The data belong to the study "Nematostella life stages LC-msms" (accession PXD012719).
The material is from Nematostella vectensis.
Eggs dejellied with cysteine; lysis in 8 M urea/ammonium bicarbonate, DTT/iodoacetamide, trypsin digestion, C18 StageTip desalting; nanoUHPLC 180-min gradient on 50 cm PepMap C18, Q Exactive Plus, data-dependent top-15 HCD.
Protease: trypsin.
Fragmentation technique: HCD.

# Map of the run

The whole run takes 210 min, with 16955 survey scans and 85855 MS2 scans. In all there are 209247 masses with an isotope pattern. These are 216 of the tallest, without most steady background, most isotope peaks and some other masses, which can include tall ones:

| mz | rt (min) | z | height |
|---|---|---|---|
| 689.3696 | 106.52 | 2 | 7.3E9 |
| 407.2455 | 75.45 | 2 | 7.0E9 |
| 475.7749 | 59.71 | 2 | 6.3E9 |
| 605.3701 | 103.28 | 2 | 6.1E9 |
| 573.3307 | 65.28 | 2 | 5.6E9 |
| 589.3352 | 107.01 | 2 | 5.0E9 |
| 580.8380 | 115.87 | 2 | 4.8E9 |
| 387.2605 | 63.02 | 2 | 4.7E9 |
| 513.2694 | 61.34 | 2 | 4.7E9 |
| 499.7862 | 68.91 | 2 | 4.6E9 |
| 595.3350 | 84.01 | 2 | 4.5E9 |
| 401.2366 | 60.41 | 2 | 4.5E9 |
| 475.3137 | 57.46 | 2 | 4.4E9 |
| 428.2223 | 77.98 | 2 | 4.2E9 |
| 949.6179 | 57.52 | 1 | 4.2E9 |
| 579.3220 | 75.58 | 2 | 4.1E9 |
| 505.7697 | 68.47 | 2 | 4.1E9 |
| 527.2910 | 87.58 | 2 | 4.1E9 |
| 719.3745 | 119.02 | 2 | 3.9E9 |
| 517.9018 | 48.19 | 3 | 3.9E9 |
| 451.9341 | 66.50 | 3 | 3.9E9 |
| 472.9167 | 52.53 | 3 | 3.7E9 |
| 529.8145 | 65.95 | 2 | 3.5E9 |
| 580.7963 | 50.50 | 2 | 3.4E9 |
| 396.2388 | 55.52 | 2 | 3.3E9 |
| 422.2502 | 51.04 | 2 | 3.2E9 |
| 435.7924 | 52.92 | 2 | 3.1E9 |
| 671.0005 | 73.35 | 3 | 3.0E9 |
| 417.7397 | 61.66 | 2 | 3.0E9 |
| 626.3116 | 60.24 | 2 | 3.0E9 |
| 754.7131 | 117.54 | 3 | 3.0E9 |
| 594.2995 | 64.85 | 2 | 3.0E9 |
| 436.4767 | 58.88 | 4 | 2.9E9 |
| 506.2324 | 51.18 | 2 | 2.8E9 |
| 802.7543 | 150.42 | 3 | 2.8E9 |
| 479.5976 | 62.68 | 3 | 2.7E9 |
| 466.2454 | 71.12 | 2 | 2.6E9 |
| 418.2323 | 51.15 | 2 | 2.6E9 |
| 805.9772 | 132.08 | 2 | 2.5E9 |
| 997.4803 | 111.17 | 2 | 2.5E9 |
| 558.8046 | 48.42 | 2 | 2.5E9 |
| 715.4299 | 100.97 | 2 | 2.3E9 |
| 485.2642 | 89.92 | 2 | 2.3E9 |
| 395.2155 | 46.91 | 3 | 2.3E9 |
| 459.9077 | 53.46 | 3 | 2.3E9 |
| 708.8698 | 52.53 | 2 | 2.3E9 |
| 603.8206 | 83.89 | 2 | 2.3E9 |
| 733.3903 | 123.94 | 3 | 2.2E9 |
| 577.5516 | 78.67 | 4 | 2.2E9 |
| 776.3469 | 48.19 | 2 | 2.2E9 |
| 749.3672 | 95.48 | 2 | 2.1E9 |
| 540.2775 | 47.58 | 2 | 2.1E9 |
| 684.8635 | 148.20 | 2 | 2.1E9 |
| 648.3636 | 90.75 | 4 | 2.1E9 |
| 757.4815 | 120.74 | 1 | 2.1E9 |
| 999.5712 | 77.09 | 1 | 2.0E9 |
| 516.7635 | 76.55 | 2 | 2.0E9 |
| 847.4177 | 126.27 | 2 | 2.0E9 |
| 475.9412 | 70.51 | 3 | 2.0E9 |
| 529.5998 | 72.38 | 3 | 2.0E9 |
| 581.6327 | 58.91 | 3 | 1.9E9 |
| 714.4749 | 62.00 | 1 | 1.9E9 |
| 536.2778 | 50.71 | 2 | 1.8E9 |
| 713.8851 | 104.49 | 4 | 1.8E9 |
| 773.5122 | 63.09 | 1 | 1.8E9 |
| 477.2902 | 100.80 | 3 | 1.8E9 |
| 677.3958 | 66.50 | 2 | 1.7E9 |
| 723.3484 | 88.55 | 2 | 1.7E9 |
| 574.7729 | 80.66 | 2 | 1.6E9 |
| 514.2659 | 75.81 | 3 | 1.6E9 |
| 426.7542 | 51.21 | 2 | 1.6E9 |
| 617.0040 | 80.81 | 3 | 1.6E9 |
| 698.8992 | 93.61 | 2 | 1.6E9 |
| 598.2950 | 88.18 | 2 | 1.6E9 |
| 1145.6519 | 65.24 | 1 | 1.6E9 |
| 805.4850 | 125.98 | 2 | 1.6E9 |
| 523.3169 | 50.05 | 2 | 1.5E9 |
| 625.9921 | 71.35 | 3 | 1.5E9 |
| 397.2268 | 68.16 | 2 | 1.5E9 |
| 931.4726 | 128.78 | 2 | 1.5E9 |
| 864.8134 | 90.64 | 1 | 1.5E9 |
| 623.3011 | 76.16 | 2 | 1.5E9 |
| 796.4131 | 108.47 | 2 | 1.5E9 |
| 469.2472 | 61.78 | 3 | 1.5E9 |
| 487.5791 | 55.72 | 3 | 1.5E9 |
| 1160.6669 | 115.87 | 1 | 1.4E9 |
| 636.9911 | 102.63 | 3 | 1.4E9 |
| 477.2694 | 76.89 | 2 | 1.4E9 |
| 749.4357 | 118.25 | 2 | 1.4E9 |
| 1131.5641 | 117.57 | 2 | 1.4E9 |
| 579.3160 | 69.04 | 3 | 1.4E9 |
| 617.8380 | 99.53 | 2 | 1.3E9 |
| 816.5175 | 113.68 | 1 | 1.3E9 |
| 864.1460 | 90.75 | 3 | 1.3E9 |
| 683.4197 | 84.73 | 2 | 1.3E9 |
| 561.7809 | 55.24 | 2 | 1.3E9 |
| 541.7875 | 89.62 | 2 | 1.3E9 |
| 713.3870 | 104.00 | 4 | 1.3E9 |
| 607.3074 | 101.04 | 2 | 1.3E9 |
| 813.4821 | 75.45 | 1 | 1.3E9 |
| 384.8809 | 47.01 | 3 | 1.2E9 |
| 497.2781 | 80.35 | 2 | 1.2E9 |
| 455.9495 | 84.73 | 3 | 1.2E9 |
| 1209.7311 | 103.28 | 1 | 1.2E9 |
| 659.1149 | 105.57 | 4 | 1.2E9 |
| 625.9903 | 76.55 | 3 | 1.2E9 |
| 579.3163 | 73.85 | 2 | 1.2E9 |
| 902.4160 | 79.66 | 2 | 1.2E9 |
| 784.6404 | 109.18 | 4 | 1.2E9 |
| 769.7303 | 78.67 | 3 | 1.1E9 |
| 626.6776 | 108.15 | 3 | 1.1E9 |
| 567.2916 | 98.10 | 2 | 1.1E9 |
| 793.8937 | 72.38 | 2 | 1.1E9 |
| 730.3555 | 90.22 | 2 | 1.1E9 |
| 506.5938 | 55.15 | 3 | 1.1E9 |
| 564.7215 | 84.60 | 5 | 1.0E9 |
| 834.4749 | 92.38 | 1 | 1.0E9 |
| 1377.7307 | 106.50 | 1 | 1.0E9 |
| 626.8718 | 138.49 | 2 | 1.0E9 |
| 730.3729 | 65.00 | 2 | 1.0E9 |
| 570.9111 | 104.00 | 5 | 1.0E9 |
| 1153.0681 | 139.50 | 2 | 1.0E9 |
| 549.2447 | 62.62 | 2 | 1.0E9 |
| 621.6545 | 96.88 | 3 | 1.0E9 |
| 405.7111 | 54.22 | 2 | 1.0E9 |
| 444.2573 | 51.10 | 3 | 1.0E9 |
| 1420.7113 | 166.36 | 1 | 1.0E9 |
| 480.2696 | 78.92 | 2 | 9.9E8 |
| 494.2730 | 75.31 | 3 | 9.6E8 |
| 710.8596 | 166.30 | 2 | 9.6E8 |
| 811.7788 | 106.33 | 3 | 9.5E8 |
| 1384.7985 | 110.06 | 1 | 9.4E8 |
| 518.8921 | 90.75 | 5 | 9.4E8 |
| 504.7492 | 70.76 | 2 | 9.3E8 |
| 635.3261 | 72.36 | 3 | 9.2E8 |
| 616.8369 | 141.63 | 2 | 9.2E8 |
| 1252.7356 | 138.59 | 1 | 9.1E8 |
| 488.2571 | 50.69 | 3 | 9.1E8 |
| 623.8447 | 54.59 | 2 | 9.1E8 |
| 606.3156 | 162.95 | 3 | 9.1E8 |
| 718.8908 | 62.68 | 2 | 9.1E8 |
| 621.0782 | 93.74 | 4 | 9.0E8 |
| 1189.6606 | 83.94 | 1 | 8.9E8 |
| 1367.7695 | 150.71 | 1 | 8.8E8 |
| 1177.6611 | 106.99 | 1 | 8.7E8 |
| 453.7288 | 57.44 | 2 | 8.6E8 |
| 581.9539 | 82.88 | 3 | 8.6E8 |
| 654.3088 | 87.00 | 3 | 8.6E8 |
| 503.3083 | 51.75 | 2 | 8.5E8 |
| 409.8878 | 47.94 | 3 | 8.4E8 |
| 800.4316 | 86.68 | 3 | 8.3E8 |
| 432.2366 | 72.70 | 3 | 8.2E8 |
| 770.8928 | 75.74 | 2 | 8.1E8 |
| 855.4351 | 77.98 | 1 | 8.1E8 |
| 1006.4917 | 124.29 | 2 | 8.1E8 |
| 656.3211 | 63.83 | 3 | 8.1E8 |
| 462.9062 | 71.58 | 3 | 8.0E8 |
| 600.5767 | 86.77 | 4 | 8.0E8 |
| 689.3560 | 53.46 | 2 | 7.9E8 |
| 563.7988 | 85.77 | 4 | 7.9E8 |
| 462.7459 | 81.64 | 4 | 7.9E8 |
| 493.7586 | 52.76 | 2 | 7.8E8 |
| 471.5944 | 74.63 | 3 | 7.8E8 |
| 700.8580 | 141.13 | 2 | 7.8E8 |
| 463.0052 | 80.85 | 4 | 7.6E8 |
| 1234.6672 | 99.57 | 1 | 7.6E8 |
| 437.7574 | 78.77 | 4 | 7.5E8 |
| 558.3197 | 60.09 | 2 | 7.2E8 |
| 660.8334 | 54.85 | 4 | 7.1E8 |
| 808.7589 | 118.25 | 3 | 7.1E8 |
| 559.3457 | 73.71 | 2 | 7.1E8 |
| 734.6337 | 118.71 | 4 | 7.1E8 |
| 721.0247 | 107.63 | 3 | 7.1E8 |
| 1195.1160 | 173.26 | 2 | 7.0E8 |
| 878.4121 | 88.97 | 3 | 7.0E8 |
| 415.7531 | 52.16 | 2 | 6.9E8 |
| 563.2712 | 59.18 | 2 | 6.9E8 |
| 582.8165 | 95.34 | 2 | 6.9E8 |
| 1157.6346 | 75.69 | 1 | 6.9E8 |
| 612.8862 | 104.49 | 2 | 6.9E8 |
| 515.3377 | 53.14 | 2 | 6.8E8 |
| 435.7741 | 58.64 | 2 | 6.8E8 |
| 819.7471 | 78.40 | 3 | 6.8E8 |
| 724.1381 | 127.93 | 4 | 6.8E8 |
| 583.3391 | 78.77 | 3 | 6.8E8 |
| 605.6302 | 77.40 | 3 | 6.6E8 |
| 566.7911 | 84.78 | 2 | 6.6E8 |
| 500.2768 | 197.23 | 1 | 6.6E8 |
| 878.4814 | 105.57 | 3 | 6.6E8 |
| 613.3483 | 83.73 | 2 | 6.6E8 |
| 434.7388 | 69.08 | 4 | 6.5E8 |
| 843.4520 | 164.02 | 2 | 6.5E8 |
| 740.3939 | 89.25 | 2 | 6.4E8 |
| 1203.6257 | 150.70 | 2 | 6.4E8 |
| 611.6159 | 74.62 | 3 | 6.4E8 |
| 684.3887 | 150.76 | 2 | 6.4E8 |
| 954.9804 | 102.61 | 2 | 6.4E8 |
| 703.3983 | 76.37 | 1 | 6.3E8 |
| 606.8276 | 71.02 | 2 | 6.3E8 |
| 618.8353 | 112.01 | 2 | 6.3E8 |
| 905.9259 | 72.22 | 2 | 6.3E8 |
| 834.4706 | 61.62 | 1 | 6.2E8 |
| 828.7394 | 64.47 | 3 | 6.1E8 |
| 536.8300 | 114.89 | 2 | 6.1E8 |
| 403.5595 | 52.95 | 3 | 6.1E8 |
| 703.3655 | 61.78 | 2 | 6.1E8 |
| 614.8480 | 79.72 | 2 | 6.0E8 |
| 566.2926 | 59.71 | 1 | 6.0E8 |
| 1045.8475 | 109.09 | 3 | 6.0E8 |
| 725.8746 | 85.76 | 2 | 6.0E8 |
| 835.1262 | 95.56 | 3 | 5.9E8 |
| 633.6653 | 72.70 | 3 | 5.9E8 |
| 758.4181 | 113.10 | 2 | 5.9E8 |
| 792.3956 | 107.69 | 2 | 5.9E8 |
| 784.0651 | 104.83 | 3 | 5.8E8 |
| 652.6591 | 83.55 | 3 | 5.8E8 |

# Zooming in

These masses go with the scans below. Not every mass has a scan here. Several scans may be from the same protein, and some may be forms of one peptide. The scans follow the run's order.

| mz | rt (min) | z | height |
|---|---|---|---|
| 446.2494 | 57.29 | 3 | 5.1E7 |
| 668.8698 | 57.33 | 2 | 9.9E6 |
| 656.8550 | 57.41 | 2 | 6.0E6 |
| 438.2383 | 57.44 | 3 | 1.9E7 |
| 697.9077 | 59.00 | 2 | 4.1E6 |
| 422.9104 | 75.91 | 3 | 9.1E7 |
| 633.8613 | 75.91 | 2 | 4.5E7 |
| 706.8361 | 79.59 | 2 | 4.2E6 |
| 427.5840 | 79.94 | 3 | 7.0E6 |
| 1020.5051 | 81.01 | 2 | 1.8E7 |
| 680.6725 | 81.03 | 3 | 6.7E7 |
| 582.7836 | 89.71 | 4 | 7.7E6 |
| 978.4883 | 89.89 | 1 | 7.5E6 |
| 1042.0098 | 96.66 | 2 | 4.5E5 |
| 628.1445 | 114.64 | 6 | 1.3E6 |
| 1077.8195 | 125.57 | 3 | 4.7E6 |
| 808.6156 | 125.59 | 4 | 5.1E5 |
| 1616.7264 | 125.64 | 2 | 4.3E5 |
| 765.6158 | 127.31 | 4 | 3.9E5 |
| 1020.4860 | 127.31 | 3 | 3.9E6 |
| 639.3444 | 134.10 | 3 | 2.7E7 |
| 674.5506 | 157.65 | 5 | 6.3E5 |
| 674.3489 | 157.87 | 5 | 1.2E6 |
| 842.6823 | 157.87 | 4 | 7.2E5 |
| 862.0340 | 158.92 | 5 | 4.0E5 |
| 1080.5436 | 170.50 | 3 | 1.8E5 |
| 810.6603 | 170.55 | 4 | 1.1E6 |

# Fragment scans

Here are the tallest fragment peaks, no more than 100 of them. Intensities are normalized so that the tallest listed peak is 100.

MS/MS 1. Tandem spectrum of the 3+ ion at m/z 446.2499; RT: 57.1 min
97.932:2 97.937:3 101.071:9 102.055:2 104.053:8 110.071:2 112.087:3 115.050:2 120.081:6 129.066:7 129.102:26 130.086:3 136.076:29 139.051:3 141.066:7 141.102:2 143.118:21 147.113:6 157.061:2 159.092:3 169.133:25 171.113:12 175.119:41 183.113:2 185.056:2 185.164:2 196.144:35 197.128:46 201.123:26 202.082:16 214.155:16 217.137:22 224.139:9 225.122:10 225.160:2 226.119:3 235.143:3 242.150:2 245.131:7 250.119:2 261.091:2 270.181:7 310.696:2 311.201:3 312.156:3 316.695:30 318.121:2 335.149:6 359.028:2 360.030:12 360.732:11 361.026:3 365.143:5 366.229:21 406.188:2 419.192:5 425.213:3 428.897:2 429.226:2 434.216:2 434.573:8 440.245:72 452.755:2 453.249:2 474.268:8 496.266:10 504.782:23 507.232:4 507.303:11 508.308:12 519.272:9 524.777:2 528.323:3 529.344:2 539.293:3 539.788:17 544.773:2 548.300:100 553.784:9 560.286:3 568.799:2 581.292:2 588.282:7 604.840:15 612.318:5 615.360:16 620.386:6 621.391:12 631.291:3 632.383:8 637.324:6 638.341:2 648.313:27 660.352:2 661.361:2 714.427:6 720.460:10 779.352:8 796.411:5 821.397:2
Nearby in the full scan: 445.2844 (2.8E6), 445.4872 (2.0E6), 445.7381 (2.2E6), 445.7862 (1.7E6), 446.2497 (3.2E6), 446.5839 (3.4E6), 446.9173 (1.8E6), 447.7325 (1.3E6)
Likeliest peptide: QLSNYVSTLRR (prob. 99%)
From: Ferritin (NEMVEDRAFT_v1g123261, A7SM22)
Fragment matches: {"175.119": "y1", "632.383": "y5", "316.695": "y5²⁺", "366.229": "y6²⁺", "504.782": "y8²⁺", "548.300": "y9²⁺", "604.840": "y10²⁺", "242.150": "b2", "528.323": "y4-NH3", "615.360": "y5-NH3", "714.427": "y6-NH3", "496.266": "y8-NH3²⁺", "539.293": "y9-H2O²⁺", "539.788": "y9-NH3²⁺", "224.139": "b2-H2O", "225.122": "b2-NH3", "312.156": "b3-NH3", "425.213": "b4-H2O", "588.282": "b5-H2O", "101.071": "a1", "214.155": "a2", "440.245": "parent-H2O³⁺", "183.113": "int(LS-H2O)", "201.123": "int(LS)", "202.082": "int(SN)", "365.143": "int(SNY)", "112.087": "imm. R-NH3", "136.076": "imm. Y"}

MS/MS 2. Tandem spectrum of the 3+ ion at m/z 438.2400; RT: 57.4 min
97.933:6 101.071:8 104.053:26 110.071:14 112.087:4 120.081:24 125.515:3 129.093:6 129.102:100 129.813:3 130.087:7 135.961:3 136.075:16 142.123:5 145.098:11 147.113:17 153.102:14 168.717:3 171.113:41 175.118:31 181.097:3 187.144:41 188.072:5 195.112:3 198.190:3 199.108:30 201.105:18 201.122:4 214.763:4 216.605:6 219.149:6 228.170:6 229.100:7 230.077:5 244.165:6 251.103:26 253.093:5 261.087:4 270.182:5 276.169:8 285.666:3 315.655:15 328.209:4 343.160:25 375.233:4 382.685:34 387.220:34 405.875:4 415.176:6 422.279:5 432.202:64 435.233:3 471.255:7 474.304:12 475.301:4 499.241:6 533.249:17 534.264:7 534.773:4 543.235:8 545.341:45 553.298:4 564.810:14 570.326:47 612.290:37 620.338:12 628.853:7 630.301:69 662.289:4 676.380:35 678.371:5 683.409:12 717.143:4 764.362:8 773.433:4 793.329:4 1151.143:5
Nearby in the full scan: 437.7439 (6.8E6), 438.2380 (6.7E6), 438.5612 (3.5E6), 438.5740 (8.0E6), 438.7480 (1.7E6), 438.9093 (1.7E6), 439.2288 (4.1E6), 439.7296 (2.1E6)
Likeliest peptide: VKLNDIPTPC[Carbamidomethyl]R (prob. 99%)
From: Ferritin (NEMVEDRAFT_v1g123261, A7SM22)
Fragment matches: {"175.118": "y1", "432.202": "y3", "216.605": "y3²⁺", "533.249": "y4", "630.301": "y5", "315.655": "y5²⁺", "228.170": "b2", "570.326": "b5", "285.666": "b5²⁺", "683.409": "b6", "415.176": "y3-NH3", "612.290": "y5-H2O", "534.264": "y9-H2O²⁺", "219.149": "b4-H2O²⁺", "553.298": "b5-NH3", "343.160": "int(LND)", "471.255": "int(KLND)", "112.087": "imm. R-NH3"}

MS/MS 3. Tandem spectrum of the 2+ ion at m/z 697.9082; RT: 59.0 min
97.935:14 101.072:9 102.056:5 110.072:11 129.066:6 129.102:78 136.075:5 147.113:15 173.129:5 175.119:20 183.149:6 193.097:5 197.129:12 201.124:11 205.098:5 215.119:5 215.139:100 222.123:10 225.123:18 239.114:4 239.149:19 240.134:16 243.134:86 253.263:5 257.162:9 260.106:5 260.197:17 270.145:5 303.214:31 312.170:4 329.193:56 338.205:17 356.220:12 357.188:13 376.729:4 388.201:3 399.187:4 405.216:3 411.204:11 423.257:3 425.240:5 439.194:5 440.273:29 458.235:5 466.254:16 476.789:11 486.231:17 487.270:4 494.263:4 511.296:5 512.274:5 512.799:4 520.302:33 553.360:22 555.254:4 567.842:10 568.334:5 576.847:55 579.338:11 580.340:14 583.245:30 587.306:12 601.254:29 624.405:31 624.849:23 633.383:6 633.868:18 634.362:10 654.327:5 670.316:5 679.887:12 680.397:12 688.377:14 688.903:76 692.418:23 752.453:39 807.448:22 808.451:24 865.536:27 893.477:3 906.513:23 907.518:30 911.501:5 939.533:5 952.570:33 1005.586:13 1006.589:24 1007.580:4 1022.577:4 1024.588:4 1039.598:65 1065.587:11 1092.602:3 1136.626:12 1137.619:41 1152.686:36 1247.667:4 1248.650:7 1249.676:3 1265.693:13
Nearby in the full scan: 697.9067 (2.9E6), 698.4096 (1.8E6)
Likeliest peptide: EILSSLQALHRK (prob. 99%)
From: Ferritin (NEMVEDRAFT_v1g123261, A7SM22)
Fragment matches: {"147.113": "y1", "303.214": "y2", "440.273": "y3", "553.360": "y4", "752.453": "y6", "376.729": "y6²⁺", "865.536": "y7", "952.570": "y8", "476.789": "y8²⁺", "1039.598": "y9", "520.302": "y9²⁺", "1152.686": "y10", "576.847": "y10²⁺", "633.383": "y11²⁺", "243.134": "b2", "356.220": "b3", "1092.602": "b10", "624.849": "b11²⁺", "129.102": "y1-H2O", "1022.577": "y9-NH3", "511.296": "y9-H2O²⁺", "567.842": "y10-H2O²⁺", "568.334": "y10-NH3²⁺", "225.123": "b2-H2O", "338.205": "b3-H2O", "425.240": "b4-H2O", "512.274": "b5-H2O", "102.056": "a1", "215.139": "a2", "688.903": "parent-H2O²⁺", "173.129": "int(LS-CO)", "201.124": "int(LS)", "101.072": "imm. Q", "110.072": "imm. H"}
Further peaks fit a co-eluting peptide: KQMVVDILHPGR [z=2] - y1 175.119, b2 257.162, y3 329.193, b3 388.201, y4 466.254, b4 487.270, y5 579.338, y6 692.418, y7 807.448, y8 906.513, y9 1005.586, y10 1136.626

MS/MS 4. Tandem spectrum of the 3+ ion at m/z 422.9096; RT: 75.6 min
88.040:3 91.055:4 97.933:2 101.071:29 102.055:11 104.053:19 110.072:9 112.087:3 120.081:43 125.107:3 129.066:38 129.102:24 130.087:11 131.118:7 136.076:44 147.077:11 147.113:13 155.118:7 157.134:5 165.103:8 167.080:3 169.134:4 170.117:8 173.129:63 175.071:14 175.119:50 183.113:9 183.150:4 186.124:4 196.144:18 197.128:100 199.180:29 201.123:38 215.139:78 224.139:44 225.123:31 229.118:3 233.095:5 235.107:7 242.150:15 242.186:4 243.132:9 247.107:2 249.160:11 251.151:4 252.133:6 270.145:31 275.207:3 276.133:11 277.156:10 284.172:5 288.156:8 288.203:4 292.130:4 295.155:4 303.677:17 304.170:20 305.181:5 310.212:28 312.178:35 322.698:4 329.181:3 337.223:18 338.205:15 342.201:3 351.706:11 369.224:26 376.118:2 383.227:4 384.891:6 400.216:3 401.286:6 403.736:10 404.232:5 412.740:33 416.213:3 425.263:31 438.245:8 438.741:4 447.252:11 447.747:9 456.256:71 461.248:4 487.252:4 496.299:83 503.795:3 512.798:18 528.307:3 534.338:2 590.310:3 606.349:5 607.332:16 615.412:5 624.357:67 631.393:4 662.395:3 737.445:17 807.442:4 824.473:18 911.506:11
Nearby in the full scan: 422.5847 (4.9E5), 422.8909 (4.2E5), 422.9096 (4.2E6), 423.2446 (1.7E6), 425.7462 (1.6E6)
Against scan 3, this peptide measures about 128.09 Da lighter. The peaks in common include that scan's b2. Moved by the same mass: that scan's y2 to 175.119 (y1 here), y3 to 312.178 (y2 here), y4 to 425.263 (y3 here), y6 to 624.357 (y5 here), y7 to 737.445 (y6 here).
Likeliest peptide: EILSSLQALHR (prob. 99%)
From: Ferritin (NEMVEDRAFT_v1g123261, A7SM22)
Fragment matches: {"175.119": "y1", "312.178": "y2", "425.263": "y3", "496.299": "y4", "624.357": "y5", "737.445": "y6", "369.224": "y6²⁺", "824.473": "y7", "412.740": "y7²⁺", "911.506": "y8", "456.256": "y8²⁺", "512.798": "y9²⁺", "342.201": "y9³⁺", "243.132": "b2", "607.332": "y5-NH3", "304.170": "y5-NH3²⁺", "807.442": "y7-NH3", "403.736": "y7-H2O²⁺", "404.232": "y7-NH3²⁺", "447.252": "y8-H2O²⁺", "447.747": "y8-NH3²⁺", "503.795": "y9-H2O²⁺", "225.123": "b2-H2O", "338.205": "b3-H2O", "102.055": "a1", "215.139": "a2", "147.077": "int(SS-CO)", "173.129": "int(LS-CO)", "175.071": "int(SS)", "183.113": "int(LS-H2O)", "201.123": "int(LS)", "242.150": "int(LQ)", "251.151": "int(LH)", "270.145": "int(LSS-H2O)", "288.156": "int(LSS)", "329.181": "int(SLQ)", "400.216": "int(SLQA)", "416.213": "int(SSLQ)", "101.071": "imm. Q", "110.072": "imm. H", "112.087": "imm. R-NH3"}

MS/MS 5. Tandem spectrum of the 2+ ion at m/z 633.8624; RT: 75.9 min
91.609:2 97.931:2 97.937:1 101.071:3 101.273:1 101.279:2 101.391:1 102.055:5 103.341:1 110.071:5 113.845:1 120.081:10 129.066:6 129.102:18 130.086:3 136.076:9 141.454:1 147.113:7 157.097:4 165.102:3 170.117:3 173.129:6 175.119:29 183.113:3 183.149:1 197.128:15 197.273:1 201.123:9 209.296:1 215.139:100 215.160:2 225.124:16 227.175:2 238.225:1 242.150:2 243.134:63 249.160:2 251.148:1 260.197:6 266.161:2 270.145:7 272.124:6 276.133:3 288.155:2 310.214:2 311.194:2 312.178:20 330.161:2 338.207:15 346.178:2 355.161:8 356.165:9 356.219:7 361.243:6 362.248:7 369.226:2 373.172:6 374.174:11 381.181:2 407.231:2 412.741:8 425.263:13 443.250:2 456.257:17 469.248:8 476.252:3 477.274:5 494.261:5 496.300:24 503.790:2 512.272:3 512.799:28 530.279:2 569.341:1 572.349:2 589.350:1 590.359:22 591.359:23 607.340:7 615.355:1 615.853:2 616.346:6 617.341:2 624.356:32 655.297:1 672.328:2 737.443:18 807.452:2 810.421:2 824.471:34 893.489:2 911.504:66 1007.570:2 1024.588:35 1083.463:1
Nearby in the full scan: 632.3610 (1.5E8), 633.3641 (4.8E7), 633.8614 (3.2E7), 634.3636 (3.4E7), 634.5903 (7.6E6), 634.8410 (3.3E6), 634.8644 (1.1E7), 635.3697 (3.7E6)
The same neutral mass as scan 4, in a different charge state and at about the same time. Shared peaks include scan 4's y5, y6, y6²⁺, y7, y7²⁺, y8, y8²⁺ and y9²⁺.
Likeliest peptide: EILSSLQALHR (prob. 99%)
From: Ferritin (NEMVEDRAFT_v1g123261, A7SM22)
Fragment matches: {"175.119": "y1", "312.178": "y2", "425.263": "y3", "496.300": "y4", "624.356": "y5", "737.443": "y6", "369.226": "y6²⁺", "824.471": "y7", "412.741": "y7²⁺", "911.504": "y8", "456.257": "y8²⁺", "1024.588": "y9", "512.799": "y9²⁺", "569.341": "y10²⁺", "243.134": "b2", "356.219": "b3", "443.250": "b4", "530.279": "b5", "807.452": "y7-NH3", "893.489": "y8-H2O", "1007.570": "y9-NH3", "503.790": "y9-H2O²⁺", "225.124": "b2-H2O", "338.207": "b3-H2O", "512.272": "b5-H2O", "102.055": "a1", "215.139": "a2", "173.129": "int(LS-CO)", "183.113": "int(LS-H2O)", "201.123": "int(LS)", "227.175": "int(IL)", "242.150": "int(LQ)", "251.148": "int(LH)", "270.145": "int(LSS-H2O)", "288.155": "int(LSS)", "101.071": "imm. Q", "110.071": "imm. H"}

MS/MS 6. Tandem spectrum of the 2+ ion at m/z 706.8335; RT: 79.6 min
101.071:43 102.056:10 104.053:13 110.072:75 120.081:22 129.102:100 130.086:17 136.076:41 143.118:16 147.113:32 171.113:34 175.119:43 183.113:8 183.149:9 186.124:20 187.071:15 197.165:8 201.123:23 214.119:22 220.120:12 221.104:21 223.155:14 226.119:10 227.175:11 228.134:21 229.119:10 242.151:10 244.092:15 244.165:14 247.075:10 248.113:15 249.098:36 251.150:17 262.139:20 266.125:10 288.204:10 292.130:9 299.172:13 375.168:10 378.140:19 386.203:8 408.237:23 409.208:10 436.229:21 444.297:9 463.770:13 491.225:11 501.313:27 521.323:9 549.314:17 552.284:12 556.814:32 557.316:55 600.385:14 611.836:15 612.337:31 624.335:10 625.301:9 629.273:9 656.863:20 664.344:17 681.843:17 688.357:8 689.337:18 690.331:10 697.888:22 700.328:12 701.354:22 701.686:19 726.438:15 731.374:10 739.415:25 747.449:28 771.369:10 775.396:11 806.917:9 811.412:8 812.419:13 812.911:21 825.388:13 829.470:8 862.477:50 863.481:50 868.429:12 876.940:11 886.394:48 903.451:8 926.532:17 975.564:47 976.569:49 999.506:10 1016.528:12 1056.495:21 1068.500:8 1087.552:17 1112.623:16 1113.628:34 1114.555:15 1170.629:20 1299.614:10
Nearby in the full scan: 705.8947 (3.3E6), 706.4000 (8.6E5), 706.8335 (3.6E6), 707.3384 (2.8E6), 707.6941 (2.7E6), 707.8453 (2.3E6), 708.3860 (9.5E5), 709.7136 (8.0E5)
Likeliest peptide: LGGEGLGEYQFDK (prob. 90%)
From: Ferritin (NEMVEDRAFT_v1g123261, A7SM22)
Fragment matches: {"147.113": "y1", "262.139": "y2", "409.208": "y3", "700.328": "y5", "886.394": "y7", "1056.495": "y9", "171.113": "b2", "228.134": "b3", "129.102": "y1-H2O", "130.086": "y1-NH3", "143.118": "a2", "101.071": "imm. Q", "102.056": "imm. E", "120.081": "imm. F", "136.076": "imm. Y"}

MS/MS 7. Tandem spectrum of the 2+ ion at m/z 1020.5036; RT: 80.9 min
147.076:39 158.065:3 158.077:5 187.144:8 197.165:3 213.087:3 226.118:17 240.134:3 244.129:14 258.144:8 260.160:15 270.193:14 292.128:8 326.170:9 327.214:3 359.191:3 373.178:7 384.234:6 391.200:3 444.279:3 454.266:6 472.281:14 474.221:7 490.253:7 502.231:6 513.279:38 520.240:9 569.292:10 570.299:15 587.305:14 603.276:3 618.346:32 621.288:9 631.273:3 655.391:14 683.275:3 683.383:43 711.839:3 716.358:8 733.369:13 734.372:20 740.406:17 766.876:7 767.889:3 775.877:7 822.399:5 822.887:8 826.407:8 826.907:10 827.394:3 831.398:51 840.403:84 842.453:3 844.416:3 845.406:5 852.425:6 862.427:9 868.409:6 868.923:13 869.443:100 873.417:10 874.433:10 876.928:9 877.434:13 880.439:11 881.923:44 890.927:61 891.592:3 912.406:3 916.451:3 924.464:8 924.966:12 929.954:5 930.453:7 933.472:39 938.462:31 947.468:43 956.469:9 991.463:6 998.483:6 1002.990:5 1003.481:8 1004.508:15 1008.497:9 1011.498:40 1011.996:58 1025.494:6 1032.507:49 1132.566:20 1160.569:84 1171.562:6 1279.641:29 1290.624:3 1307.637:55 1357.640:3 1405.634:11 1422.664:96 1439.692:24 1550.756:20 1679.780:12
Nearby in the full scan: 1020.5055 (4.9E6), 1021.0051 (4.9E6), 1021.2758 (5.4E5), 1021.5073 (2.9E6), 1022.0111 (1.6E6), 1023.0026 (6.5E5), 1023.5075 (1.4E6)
Likeliest peptide: RLGGEGLGEYQFDKETLQ (prob. 99%)
From: Ferritin (NEMVEDRAFT_v1g123261, A7SM22)
Fragment matches: {"147.076": "y1", "260.160": "y2", "490.253": "y4", "618.346": "y5", "733.369": "y6", "880.439": "y7", "1008.497": "y8", "1171.562": "y9", "270.193": "b2", "327.214": "b3", "384.234": "b4", "513.279": "b5", "570.299": "b6", "683.383": "b7", "740.406": "b8", "869.443": "b9", "1032.507": "b10", "1160.569": "b11", "1307.637": "b12", "1422.664": "b13", "711.839": "b13²⁺", "1550.756": "b14", "775.877": "b14²⁺", "840.403": "b15²⁺", "890.927": "b16²⁺", "947.468": "b17²⁺", "862.427": "y7-H2O", "991.463": "y8-NH3", "852.425": "b9-NH3", "1405.634": "b13-NH3", "766.876": "b14-H2O²⁺", "831.398": "b15-H2O²⁺", "881.923": "b16-H2O²⁺", "938.462": "b17-H2O²⁺", "655.391": "a7", "1132.566": "a11", "1279.641": "a12", "1011.498": "parent-H2O²⁺", "1011.996": "parent-NH3²⁺", "240.134": "int(KE-H2O)", "244.129": "int(DK)", "258.144": "int(KE)", "292.128": "int(YQ)", "359.191": "int(KET)", "391.200": "int(FDK)", "474.221": "int(DKET)", "520.240": "int(FDKE)"}

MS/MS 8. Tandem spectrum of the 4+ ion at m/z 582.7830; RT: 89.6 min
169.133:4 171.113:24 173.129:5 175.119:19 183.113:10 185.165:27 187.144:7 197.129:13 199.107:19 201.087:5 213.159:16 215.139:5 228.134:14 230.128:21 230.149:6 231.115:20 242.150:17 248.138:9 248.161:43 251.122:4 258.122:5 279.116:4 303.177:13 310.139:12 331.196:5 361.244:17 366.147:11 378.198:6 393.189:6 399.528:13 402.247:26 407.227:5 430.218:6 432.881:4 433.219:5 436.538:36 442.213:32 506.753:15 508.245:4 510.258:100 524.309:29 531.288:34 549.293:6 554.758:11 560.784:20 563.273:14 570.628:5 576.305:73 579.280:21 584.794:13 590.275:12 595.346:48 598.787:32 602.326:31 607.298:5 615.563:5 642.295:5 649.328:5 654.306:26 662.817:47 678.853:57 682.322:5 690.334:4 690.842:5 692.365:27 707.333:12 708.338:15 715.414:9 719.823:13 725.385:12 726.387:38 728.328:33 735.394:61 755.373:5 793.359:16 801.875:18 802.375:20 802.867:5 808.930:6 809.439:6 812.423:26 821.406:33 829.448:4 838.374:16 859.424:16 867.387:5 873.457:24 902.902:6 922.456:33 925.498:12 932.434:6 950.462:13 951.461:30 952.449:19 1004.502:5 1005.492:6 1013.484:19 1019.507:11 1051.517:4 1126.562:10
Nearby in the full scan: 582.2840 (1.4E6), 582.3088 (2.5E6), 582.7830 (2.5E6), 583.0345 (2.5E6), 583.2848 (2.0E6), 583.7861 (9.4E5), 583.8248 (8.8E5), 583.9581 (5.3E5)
Likeliest peptide: KASKEEWEHAQMFMAYLTK (prob. 99%)
From: Ferritin (NEMVEDRAFT_v1g123261, A7SM22)
Fragment matches: {"248.161": "y2", "361.244": "y3", "524.309": "y4", "595.346": "y5", "726.387": "y6", "873.457": "y7", "1004.502": "y8", "859.424": "b7", "430.218": "b7²⁺", "563.273": "b9²⁺", "598.787": "b10²⁺", "399.528": "b10³⁺", "662.817": "b11²⁺", "442.213": "b11³⁺", "728.328": "b12²⁺", "801.875": "b13²⁺", "867.387": "b14²⁺", "902.902": "b15²⁺", "230.149": "y2-H2O", "183.113": "b2-NH3", "554.758": "b9-NH3²⁺", "590.275": "b10-NH3²⁺", "654.306": "b11-NH3²⁺", "719.823": "b12-NH3²⁺", "793.359": "b13-NH3²⁺", "366.147": "int(MAY)", "802.375": "b13²⁺ isotope"}

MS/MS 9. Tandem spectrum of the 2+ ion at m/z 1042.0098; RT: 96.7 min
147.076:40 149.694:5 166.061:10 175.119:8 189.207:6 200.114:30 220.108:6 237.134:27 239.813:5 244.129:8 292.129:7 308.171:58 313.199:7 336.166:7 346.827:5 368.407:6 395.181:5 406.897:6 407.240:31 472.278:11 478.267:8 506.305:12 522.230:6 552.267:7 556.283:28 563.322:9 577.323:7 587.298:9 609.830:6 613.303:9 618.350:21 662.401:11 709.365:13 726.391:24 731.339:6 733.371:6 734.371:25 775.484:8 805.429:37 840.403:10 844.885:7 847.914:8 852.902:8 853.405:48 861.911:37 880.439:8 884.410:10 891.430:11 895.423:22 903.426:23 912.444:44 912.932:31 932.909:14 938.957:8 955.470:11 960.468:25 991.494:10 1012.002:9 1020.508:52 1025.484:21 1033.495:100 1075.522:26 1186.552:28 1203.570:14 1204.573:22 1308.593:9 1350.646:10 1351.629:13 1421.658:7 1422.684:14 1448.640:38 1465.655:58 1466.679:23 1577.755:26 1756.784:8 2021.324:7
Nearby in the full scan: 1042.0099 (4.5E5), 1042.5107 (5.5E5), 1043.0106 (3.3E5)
Relative to scan 7, the neutral mass is about 43.01 Da heavier. The peaks in common include that scan's y1, y5, y6 and y7. Shifted by that mass: that scan's b2 to 313.199, b5 to 556.283, b6 to 613.303, b7 to 726.391, b9 to 912.444.
Likeliest peptide: [Carbamyl]-RLGGEGLGEYQFDKETLQ (prob. 80%); else another sequence or form (prob. 20%)
From: Ferritin (NEMVEDRAFT_v1g123261, A7SM22), if the peptide is right
Fragment matches: {"147.076": "y1", "618.350": "y5", "733.371": "y6", "880.439": "y7", "200.114": "b1", "313.199": "b2", "556.283": "b5", "613.303": "b6", "726.391": "b7", "912.444": "b9", "1075.522": "b10", "1203.570": "b11", "1350.646": "b12", "1465.655": "b13", "861.911": "b15²⁺", "709.365": "b7-NH3", "895.423": "b9-NH3", "1186.552": "b11-NH3", "1448.640": "b13-NH3", "852.902": "b15-H2O²⁺", "853.405": "b15-NH3²⁺", "903.426": "b16-H2O²⁺", "960.468": "b17-NH3²⁺", "1033.495": "parent-NH3²⁺", "244.129": "int(DK)", "292.129": "int(YQ)", "472.278": "int(KETL)"}

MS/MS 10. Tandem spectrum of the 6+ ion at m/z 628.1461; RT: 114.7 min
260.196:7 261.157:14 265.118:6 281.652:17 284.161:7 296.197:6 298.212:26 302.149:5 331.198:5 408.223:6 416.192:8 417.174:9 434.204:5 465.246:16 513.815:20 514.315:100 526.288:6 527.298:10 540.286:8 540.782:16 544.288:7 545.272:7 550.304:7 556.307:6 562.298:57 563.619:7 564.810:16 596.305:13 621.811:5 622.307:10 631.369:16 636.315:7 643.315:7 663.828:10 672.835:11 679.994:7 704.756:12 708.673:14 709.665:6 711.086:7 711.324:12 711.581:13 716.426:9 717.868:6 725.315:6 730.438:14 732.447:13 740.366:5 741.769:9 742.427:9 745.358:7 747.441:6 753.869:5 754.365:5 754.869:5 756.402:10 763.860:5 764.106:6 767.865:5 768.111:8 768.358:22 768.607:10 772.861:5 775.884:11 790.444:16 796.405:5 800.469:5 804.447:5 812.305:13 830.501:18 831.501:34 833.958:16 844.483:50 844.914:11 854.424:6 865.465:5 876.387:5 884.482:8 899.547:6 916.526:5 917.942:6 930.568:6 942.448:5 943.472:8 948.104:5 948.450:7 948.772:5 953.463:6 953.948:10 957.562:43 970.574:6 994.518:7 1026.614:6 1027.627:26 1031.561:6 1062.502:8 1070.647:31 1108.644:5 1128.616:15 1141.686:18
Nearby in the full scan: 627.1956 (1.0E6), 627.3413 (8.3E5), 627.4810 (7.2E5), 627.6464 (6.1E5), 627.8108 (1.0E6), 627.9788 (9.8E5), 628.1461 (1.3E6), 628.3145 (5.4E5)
Likeliest peptide: QINKELYAHYTYLSMAFHFDRDDINLPGFNK as its M+3 isotope (prob. 85%); else another sequence or form (prob. 15%)
From: Ferritin (NEMVEDRAFT_v1g123261, A7SM22)
Fragment matches: {"261.157": "y2", "408.223": "y3", "465.246": "y4", "562.298": "y5", "281.652": "y5²⁺", "775.884": "y13²⁺", "917.942": "y15²⁺", "953.463": "y16²⁺", "1062.502": "y18²⁺", "708.673": "y18³⁺", "545.272": "y5-NH3", "636.315": "y11-NH3²⁺", "596.305": "b5-NH3", "540.286": "b9-H2O²⁺", "540.782": "b9-NH3²⁺", "621.811": "b10-H2O²⁺", "622.307": "b10-NH3²⁺", "672.835": "b11-NH3²⁺", "753.869": "b12-H2O²⁺", "754.365": "b12-NH3²⁺", "854.424": "b14-NH3²⁺", "302.149": "int(PGF)", "416.192": "int(PGFN)", "754.869": "b12-NH3²⁺ isotope"}

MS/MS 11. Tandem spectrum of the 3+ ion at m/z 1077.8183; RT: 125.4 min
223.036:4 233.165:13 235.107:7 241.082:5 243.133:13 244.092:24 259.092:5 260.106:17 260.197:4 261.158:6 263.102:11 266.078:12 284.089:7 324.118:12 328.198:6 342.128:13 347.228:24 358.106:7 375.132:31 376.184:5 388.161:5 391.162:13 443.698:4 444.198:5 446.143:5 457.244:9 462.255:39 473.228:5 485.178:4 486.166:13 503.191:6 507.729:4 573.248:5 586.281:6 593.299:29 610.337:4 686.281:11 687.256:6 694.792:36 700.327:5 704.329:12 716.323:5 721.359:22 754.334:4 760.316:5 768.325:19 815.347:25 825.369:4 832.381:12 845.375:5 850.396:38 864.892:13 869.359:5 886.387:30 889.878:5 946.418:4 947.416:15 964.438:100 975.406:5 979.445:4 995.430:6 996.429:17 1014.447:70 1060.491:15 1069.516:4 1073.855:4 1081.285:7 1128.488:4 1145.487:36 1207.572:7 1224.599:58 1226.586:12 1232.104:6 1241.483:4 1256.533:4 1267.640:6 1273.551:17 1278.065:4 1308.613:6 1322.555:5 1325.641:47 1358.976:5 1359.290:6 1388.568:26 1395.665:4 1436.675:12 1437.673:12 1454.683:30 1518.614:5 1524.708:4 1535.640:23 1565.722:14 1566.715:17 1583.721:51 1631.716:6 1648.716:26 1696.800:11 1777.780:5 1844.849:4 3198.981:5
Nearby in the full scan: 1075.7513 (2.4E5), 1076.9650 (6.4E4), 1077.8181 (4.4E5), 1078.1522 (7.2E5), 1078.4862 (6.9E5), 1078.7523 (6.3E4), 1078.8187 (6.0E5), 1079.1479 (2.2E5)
Likeliest peptide: KAQEENDAQMQDFIEETFLNEQMDSIK (prob. 99%)
From: Ferritin (NEMVEDRAFT_v1g123261, A7SM22)
Fragment matches: {"260.197": "y2", "347.228": "y3", "462.255": "y4", "593.299": "y5", "721.359": "y6", "850.396": "y7", "964.438": "y8", "1224.599": "y10", "1325.641": "y11", "1454.683": "y12", "1583.721": "y13", "1696.800": "y14", "328.198": "b3", "457.244": "b4", "586.281": "b5", "700.327": "b6", "815.347": "b7", "886.387": "b8", "443.698": "b8²⁺", "1014.447": "b9", "507.729": "b9²⁺", "1145.487": "b10", "573.248": "b10²⁺", "1273.551": "b11", "1388.568": "b12", "694.792": "b12²⁺", "1535.640": "b13", "768.325": "b13²⁺", "1648.716": "b14", "1777.780": "b15", "704.329": "y6-NH3", "832.381": "y7-H2O", "946.418": "y8-H2O", "947.416": "y8-NH3", "1060.491": "y9-NH3", "1207.572": "y10-NH3", "1308.613": "y11-NH3", "1436.675": "y12-H2O", "1437.673": "y12-NH3", "1565.722": "y13-H2O", "1566.715": "y13-NH3", "869.359": "b8-NH3", "996.429": "b9-H2O", "1256.533": "b11-NH3", "686.281": "b12-NH3²⁺", "1518.614": "b13-NH3", "1631.716": "b14-NH3", "995.430": "b17-H2O²⁺", "233.165": "int(FI-CO)", "235.107": "int(DF-CO)", "241.082": "int(EE-H2O)", "243.133": "int(IE)", "244.092": "int(EN)", "259.092": "int(EE)", "260.106": "int(QM)", "261.158": "int(FI)", "263.102": "int(DF)", "375.132": "int(MQD)", "376.184": "int(DFI)", "391.162": "int(QDF)", "473.228": "int(IEET)", "503.191": "int(QMQD)"}

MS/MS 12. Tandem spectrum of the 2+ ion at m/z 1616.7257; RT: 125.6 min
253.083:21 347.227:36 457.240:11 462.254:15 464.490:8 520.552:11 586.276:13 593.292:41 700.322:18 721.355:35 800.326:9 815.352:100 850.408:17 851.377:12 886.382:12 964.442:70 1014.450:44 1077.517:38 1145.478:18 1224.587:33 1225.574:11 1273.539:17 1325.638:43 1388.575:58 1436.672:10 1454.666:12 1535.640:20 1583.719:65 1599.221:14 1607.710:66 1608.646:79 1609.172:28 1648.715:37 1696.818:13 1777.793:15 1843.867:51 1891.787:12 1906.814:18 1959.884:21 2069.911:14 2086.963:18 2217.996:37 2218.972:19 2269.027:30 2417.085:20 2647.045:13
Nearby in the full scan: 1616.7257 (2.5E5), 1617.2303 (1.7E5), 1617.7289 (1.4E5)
Likeliest peptide: KAQEENDAQMQDFIEETFLNEQMDSIK as its M+1 isotope (prob. 99%)
From: Ferritin (NEMVEDRAFT_v1g123261, A7SM22)
Fragment matches: {"347.227": "y3", "462.254": "y4", "593.292": "y5", "721.355": "y6", "850.408": "y7", "964.442": "y8", "1077.517": "y9", "1224.587": "y10", "1325.638": "y11", "1454.666": "y12", "1583.719": "y13", "1696.818": "y14", "1843.867": "y15", "2086.963": "y17", "2217.996": "y18", "2417.085": "y20", "457.240": "b4", "586.276": "b5", "700.322": "b6", "815.352": "b7", "886.382": "b8", "1014.450": "b9", "1145.478": "b10", "1273.539": "b11", "1388.575": "b12", "1535.640": "b13", "1648.715": "b14", "1777.793": "b15", "1906.814": "b16", "1436.672": "y12-H2O", "2069.911": "y17-NH3", "1607.710": "parent-NH3²⁺"}

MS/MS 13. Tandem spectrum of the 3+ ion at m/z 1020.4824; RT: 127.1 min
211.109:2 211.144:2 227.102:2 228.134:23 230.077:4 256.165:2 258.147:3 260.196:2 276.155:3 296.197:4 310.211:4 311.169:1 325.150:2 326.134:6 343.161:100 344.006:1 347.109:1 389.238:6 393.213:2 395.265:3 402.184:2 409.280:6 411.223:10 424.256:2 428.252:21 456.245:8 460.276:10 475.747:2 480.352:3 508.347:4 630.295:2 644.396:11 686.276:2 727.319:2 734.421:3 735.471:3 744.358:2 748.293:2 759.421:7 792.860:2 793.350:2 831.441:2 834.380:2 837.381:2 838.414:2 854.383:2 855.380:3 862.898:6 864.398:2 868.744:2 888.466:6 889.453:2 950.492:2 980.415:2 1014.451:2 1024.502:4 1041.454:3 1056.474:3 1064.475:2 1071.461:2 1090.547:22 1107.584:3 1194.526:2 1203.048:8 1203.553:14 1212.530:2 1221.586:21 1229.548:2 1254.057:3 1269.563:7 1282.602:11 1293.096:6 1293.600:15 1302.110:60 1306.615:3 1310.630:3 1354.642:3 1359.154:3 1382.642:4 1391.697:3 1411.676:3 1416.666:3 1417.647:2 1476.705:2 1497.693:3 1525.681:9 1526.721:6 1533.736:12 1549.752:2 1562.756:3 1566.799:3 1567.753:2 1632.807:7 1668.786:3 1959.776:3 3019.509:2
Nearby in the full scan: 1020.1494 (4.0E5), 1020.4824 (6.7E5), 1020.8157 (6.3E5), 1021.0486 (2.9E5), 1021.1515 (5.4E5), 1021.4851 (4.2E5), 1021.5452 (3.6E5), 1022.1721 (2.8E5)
Likeliest peptide: LNDIPTPC[Carbamidomethyl]RDQWGNGLMAMEDALALEK as its M+1 isotope (prob. 90%)
From: Ferritin (NEMVEDRAFT_v1g123261, A7SM22)
Fragment matches: {"276.155": "y2", "389.238": "y3", "460.276": "y4", "644.396": "y6", "759.421": "y7", "888.466": "y8", "1090.547": "y10", "1221.586": "y11", "1391.697": "y13", "1562.756": "y15", "1203.048": "y21²⁺", "1302.110": "y23²⁺", "228.134": "b2", "343.161": "b3", "456.245": "b4", "1310.630": "b11", "834.380": "b14²⁺", "862.898": "b15²⁺", "258.147": "y2-H2O", "744.358": "y14-H2O²⁺", "1194.526": "y21-NH3²⁺", "1293.096": "y23-H2O²⁺", "211.109": "b2-NH3", "325.150": "b3-H2O", "326.134": "b3-NH3", "1293.600": "b11-NH3", "854.383": "b15-NH3²⁺", "428.252": "a4", "211.144": "int(IP)", "230.077": "int(ND)", "256.165": "int(ALA)", "727.319": "int(PTPC[Carbamidomethyl]RD)", "1203.553": "y21²⁺ isotope"}

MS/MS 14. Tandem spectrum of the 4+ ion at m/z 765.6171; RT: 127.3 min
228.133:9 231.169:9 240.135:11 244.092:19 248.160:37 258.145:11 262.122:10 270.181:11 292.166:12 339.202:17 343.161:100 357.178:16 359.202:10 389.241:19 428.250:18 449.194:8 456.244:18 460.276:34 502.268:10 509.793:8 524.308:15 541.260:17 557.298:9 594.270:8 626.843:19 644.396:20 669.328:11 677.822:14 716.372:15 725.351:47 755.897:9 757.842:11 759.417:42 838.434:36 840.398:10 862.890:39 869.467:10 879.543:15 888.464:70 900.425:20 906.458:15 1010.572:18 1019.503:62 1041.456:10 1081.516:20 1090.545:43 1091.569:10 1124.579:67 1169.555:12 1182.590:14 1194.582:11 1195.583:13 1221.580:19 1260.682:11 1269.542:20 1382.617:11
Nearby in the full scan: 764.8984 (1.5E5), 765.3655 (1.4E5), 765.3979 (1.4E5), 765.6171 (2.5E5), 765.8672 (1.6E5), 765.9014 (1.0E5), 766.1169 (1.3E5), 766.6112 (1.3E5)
Likeliest peptide: LNDIPTPC[Carbamidomethyl]RDQWGNGLMAMEDALALEK as its M+1 isotope (prob. 90%)
From: Ferritin (NEMVEDRAFT_v1g123261, A7SM22)
Fragment matches: {"389.241": "y3", "460.276": "y4", "644.396": "y6", "759.417": "y7", "888.464": "y8", "1019.503": "y9", "1090.545": "y10", "1221.580": "y11", "228.133": "b2", "343.161": "b3", "456.244": "b4", "862.890": "b15²⁺", "258.145": "y2-H2O", "428.250": "a4", "244.092": "int(DQ)"}

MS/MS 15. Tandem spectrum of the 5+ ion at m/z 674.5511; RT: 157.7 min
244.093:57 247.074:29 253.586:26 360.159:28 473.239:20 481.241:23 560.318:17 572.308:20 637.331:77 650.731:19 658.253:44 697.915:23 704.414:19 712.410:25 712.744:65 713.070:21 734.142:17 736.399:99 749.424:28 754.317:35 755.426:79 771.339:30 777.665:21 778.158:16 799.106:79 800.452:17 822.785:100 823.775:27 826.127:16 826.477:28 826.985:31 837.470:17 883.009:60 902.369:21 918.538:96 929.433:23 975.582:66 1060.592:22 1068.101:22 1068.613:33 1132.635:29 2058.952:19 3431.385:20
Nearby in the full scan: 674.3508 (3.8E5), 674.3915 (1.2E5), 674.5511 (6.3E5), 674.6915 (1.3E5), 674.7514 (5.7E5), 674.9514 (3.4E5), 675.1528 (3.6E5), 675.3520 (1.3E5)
Likeliest peptide: DQWGNGLMAMEDALALEKEILSSLQALHRK as its M+1 isotope (prob. 90%)
From: Ferritin (NEMVEDRAFT_v1g123261, A7SM22)
Fragment matches: {"697.915": "y12²⁺", "826.477": "y14²⁺", "883.009": "y15²⁺", "918.538": "y16²⁺", "1068.101": "y19²⁺", "712.410": "y19³⁺", "1132.635": "y20²⁺", "755.426": "y20³⁺", "799.106": "y21³⁺", "822.785": "y22³⁺", "244.093": "b2", "658.253": "b6", "771.339": "b7", "902.369": "b8", "754.317": "b7-NH3", "712.744": "y19³⁺ isotope", "826.985": "y14²⁺ isotope"}

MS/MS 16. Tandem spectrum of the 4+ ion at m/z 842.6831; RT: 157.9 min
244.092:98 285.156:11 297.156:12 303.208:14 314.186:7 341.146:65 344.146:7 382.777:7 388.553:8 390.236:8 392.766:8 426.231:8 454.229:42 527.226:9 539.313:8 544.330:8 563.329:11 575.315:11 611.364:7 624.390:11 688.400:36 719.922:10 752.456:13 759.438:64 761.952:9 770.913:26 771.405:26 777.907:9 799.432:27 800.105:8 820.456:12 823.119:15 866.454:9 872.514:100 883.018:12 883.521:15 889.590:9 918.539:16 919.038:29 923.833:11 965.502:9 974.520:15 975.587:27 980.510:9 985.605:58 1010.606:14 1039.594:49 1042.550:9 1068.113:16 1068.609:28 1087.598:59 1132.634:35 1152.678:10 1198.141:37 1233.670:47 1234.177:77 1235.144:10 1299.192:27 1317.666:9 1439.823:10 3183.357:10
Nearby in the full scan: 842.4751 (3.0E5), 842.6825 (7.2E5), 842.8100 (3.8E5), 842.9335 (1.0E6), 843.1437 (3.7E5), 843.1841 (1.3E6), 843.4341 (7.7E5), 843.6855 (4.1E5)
Compared with scan 3, the neutral mass is about 1972.90 Da heavier. Shared peaks include that scan's y2, y6, y9 and y10.
Likeliest peptide: DQWGNGLMAMEDALALEKEILSSLQALHRK (prob. 99%)
From: Ferritin (NEMVEDRAFT_v1g123261, A7SM22)
Fragment matches: {"303.208": "y2", "624.390": "y5", "752.456": "y6", "1039.594": "y9", "1152.678": "y10", "761.952": "y13²⁺", "883.018": "y15²⁺", "918.539": "y16²⁺", "1010.606": "y18²⁺", "1068.113": "y19²⁺", "1132.634": "y20²⁺", "1198.141": "y21²⁺", "1233.670": "y22²⁺", "1299.192": "y23²⁺", "866.454": "y23³⁺", "244.092": "b2", "285.156": "int(NGL)", "883.521": "y15²⁺ isotope", "919.038": "y16²⁺ isotope", "1068.609": "y19²⁺ isotope", "1234.177": "y22²⁺ isotope"}

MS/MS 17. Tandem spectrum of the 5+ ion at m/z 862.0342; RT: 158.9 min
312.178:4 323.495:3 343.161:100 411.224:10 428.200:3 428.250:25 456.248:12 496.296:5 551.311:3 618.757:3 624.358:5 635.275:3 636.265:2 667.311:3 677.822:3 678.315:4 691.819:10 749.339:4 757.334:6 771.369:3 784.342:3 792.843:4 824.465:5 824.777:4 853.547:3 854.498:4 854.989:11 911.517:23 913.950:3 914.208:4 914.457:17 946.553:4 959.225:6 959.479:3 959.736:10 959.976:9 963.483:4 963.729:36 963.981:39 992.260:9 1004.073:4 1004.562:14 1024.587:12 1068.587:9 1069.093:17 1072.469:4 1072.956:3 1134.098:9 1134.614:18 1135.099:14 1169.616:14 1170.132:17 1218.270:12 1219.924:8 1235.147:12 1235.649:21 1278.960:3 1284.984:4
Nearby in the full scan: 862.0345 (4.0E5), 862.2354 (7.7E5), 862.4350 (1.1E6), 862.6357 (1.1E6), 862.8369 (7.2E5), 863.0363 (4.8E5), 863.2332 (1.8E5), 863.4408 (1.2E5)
Relative to scan 5, the neutral mass is about 3039.42 Da heavier. Shared peaks include scan 5's y2, y4, y5, y7, y8 and y9.
Likeliest peptide: LNDIPTPC[Carbamidomethyl]RDQWGNGLMAMEDALALEKEILSSLQALHR (prob. 90%)
From: Ferritin (NEMVEDRAFT_v1g123261, A7SM22)
Fragment matches: {"312.178": "y2", "496.296": "y4", "624.358": "y5", "824.465": "y7", "911.517": "y8", "1024.587": "y9", "854.498": "y15²⁺", "946.553": "y17²⁺", "1004.073": "y18²⁺", "1068.587": "y19²⁺", "1134.098": "y20²⁺", "1169.616": "y21²⁺", "1235.147": "y22²⁺", "1218.270": "y32³⁺", "343.161": "b3", "456.248": "b4", "428.250": "a4", "1069.093": "y19²⁺ isotope", "1235.649": "y22²⁺ isotope"}

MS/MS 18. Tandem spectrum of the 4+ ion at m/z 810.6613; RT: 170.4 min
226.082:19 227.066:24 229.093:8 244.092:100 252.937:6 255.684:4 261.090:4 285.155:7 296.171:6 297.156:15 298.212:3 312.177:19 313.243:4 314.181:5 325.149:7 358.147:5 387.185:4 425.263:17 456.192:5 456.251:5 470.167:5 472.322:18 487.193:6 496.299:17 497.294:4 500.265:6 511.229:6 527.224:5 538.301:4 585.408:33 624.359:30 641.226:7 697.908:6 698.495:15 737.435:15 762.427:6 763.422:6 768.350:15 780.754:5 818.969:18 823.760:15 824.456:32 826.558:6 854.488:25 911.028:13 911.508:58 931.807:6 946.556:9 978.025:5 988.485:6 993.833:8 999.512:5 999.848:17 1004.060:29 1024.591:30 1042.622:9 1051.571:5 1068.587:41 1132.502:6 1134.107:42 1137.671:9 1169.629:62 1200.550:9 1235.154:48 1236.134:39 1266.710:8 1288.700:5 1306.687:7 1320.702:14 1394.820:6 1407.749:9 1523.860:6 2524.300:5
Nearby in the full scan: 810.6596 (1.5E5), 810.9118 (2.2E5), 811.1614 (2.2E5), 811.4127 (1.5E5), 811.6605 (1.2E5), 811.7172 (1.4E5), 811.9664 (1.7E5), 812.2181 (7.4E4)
Relative to scan 16, this peptide measures about 128.09 Da lighter. Shared peaks include scan 16's b2. Shifted by that mass, divided by the ion's charge: that scan's y5 to 496.299 (y4 here), y6 to 624.359 (y5 here), y9 to 911.508 (y8 here), y10 to 1024.591 (y9 here), y13²⁺ to 697.908 (y12²⁺ here).
Likeliest peptide: DQWGNGLMAMEDALALEKEILSSLQALHR (prob. 99%)
From: Ferritin (NEMVEDRAFT_v1g123261, A7SM22)
Fragment matches: {"312.177": "y2", "425.263": "y3", "496.299": "y4", "624.359": "y5", "737.435": "y6", "911.508": "y8", "456.251": "y8²⁺", "1024.591": "y9", "1137.671": "y10", "1266.710": "y11", "1394.820": "y12", "697.908": "y12²⁺", "1523.860": "y13", "762.427": "y13²⁺", "818.969": "y14²⁺", "854.488": "y15²⁺", "911.028": "y16²⁺", "946.556": "y17²⁺", "1004.060": "y18²⁺", "1068.587": "y19²⁺", "1134.107": "y20²⁺", "1169.629": "y21²⁺", "1235.154": "y22²⁺", "823.760": "y22³⁺", "999.512": "y27³⁺", "244.092": "b2", "487.193": "b4", "226.082": "b2-H2O", "227.066": "b2-NH3", "470.167": "b4-NH3", "641.226": "b6-NH3", "229.093": "int(GNG)", "261.090": "int(ME)", "285.155": "int(NGL)", "298.212": "int(LAL)", "387.185": "int(EKE)", "999.848": "y27³⁺ isotope"}

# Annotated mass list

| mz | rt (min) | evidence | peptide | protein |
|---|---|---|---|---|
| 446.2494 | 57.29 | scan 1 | QLSNYVSTLRR | Ferritin (A7SM22) |
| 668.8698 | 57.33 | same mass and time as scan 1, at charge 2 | QLSNYVSTLRR | Ferritin (A7SM22) |
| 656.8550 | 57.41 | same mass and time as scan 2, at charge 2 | VKLNDIPTPC[Carbamidomethyl]R | Ferritin (A7SM22) |
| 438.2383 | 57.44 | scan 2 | VKLNDIPTPC[Carbamidomethyl]R | Ferritin (A7SM22) |
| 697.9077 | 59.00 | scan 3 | EILSSLQALHRK | Ferritin (A7SM22) |
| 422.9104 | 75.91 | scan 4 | EILSSLQALHR | Ferritin (A7SM22) |
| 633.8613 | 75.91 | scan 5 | EILSSLQALHR | Ferritin (A7SM22) |
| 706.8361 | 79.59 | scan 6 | LGGEGLGEYQFDK | Ferritin (A7SM22) |
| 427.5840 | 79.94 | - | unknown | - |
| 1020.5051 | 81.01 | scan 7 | RLGGEGLGEYQFDKETLQ | Ferritin (A7SM22) |
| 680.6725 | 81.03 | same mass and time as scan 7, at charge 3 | RLGGEGLGEYQFDKETLQ | Ferritin (A7SM22) |
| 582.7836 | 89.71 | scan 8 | KASKEEWEHAQMFMAYLTK | Ferritin (A7SM22) |
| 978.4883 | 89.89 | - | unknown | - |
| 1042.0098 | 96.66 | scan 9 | [Carbamyl]-RLGGEGLGEYQFDKETLQ (uncertain) | Ferritin (A7SM22), if the peptide is right |
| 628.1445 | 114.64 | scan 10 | QINKELYAHYTYLSMAFHFDRDDINLPGFNK as its M+3 isotope | Ferritin (A7SM22) |
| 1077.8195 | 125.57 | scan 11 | KAQEENDAQMQDFIEETFLNEQMDSIK | Ferritin (A7SM22) |
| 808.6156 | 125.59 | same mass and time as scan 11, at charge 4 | KAQEENDAQMQDFIEETFLNEQMDSIK | Ferritin (A7SM22) |
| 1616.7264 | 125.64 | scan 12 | KAQEENDAQMQDFIEETFLNEQMDSIK as its M+1 isotope | Ferritin (A7SM22) |
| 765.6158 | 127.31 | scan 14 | LNDIPTPC[Carbamidomethyl]RDQWGNGLMAMEDALALEK as its M+1 isotope | Ferritin (A7SM22) |
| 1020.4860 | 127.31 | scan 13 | LNDIPTPC[Carbamidomethyl]RDQWGNGLMAMEDALALEK as its M+1 isotope | Ferritin (A7SM22) |
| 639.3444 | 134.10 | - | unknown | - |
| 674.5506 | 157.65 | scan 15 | DQWGNGLMAMEDALALEKEILSSLQALHRK as its M+1 isotope | Ferritin (A7SM22) |
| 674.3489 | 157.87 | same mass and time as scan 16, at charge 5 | DQWGNGLMAMEDALALEKEILSSLQALHRK | Ferritin (A7SM22) |
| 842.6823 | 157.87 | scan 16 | DQWGNGLMAMEDALALEKEILSSLQALHRK | Ferritin (A7SM22) |
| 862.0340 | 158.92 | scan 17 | LNDIPTPC[Carbamidomethyl]RDQWGNGLMAMEDALALEKEILSSLQALHR | Ferritin (A7SM22) |
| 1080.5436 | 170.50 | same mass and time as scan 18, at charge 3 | DQWGNGLMAMEDALALEKEILSSLQALHR | Ferritin (A7SM22) |
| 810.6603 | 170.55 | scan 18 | DQWGNGLMAMEDALALEKEILSSLQALHR | Ferritin (A7SM22) |

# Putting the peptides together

- Scans 1, 2, 3, 4, 5, 6, 7, 8, 10, 11, 12, 13, 14, 15, 16, 17 and 18: 13 peptides of Ferritin (NEMVEDRAFT_v1g123261, A7SM22). These scans cover residues 11-41, 45-63 and 68-162 of its 162 residues. Scan 9 may belong here too.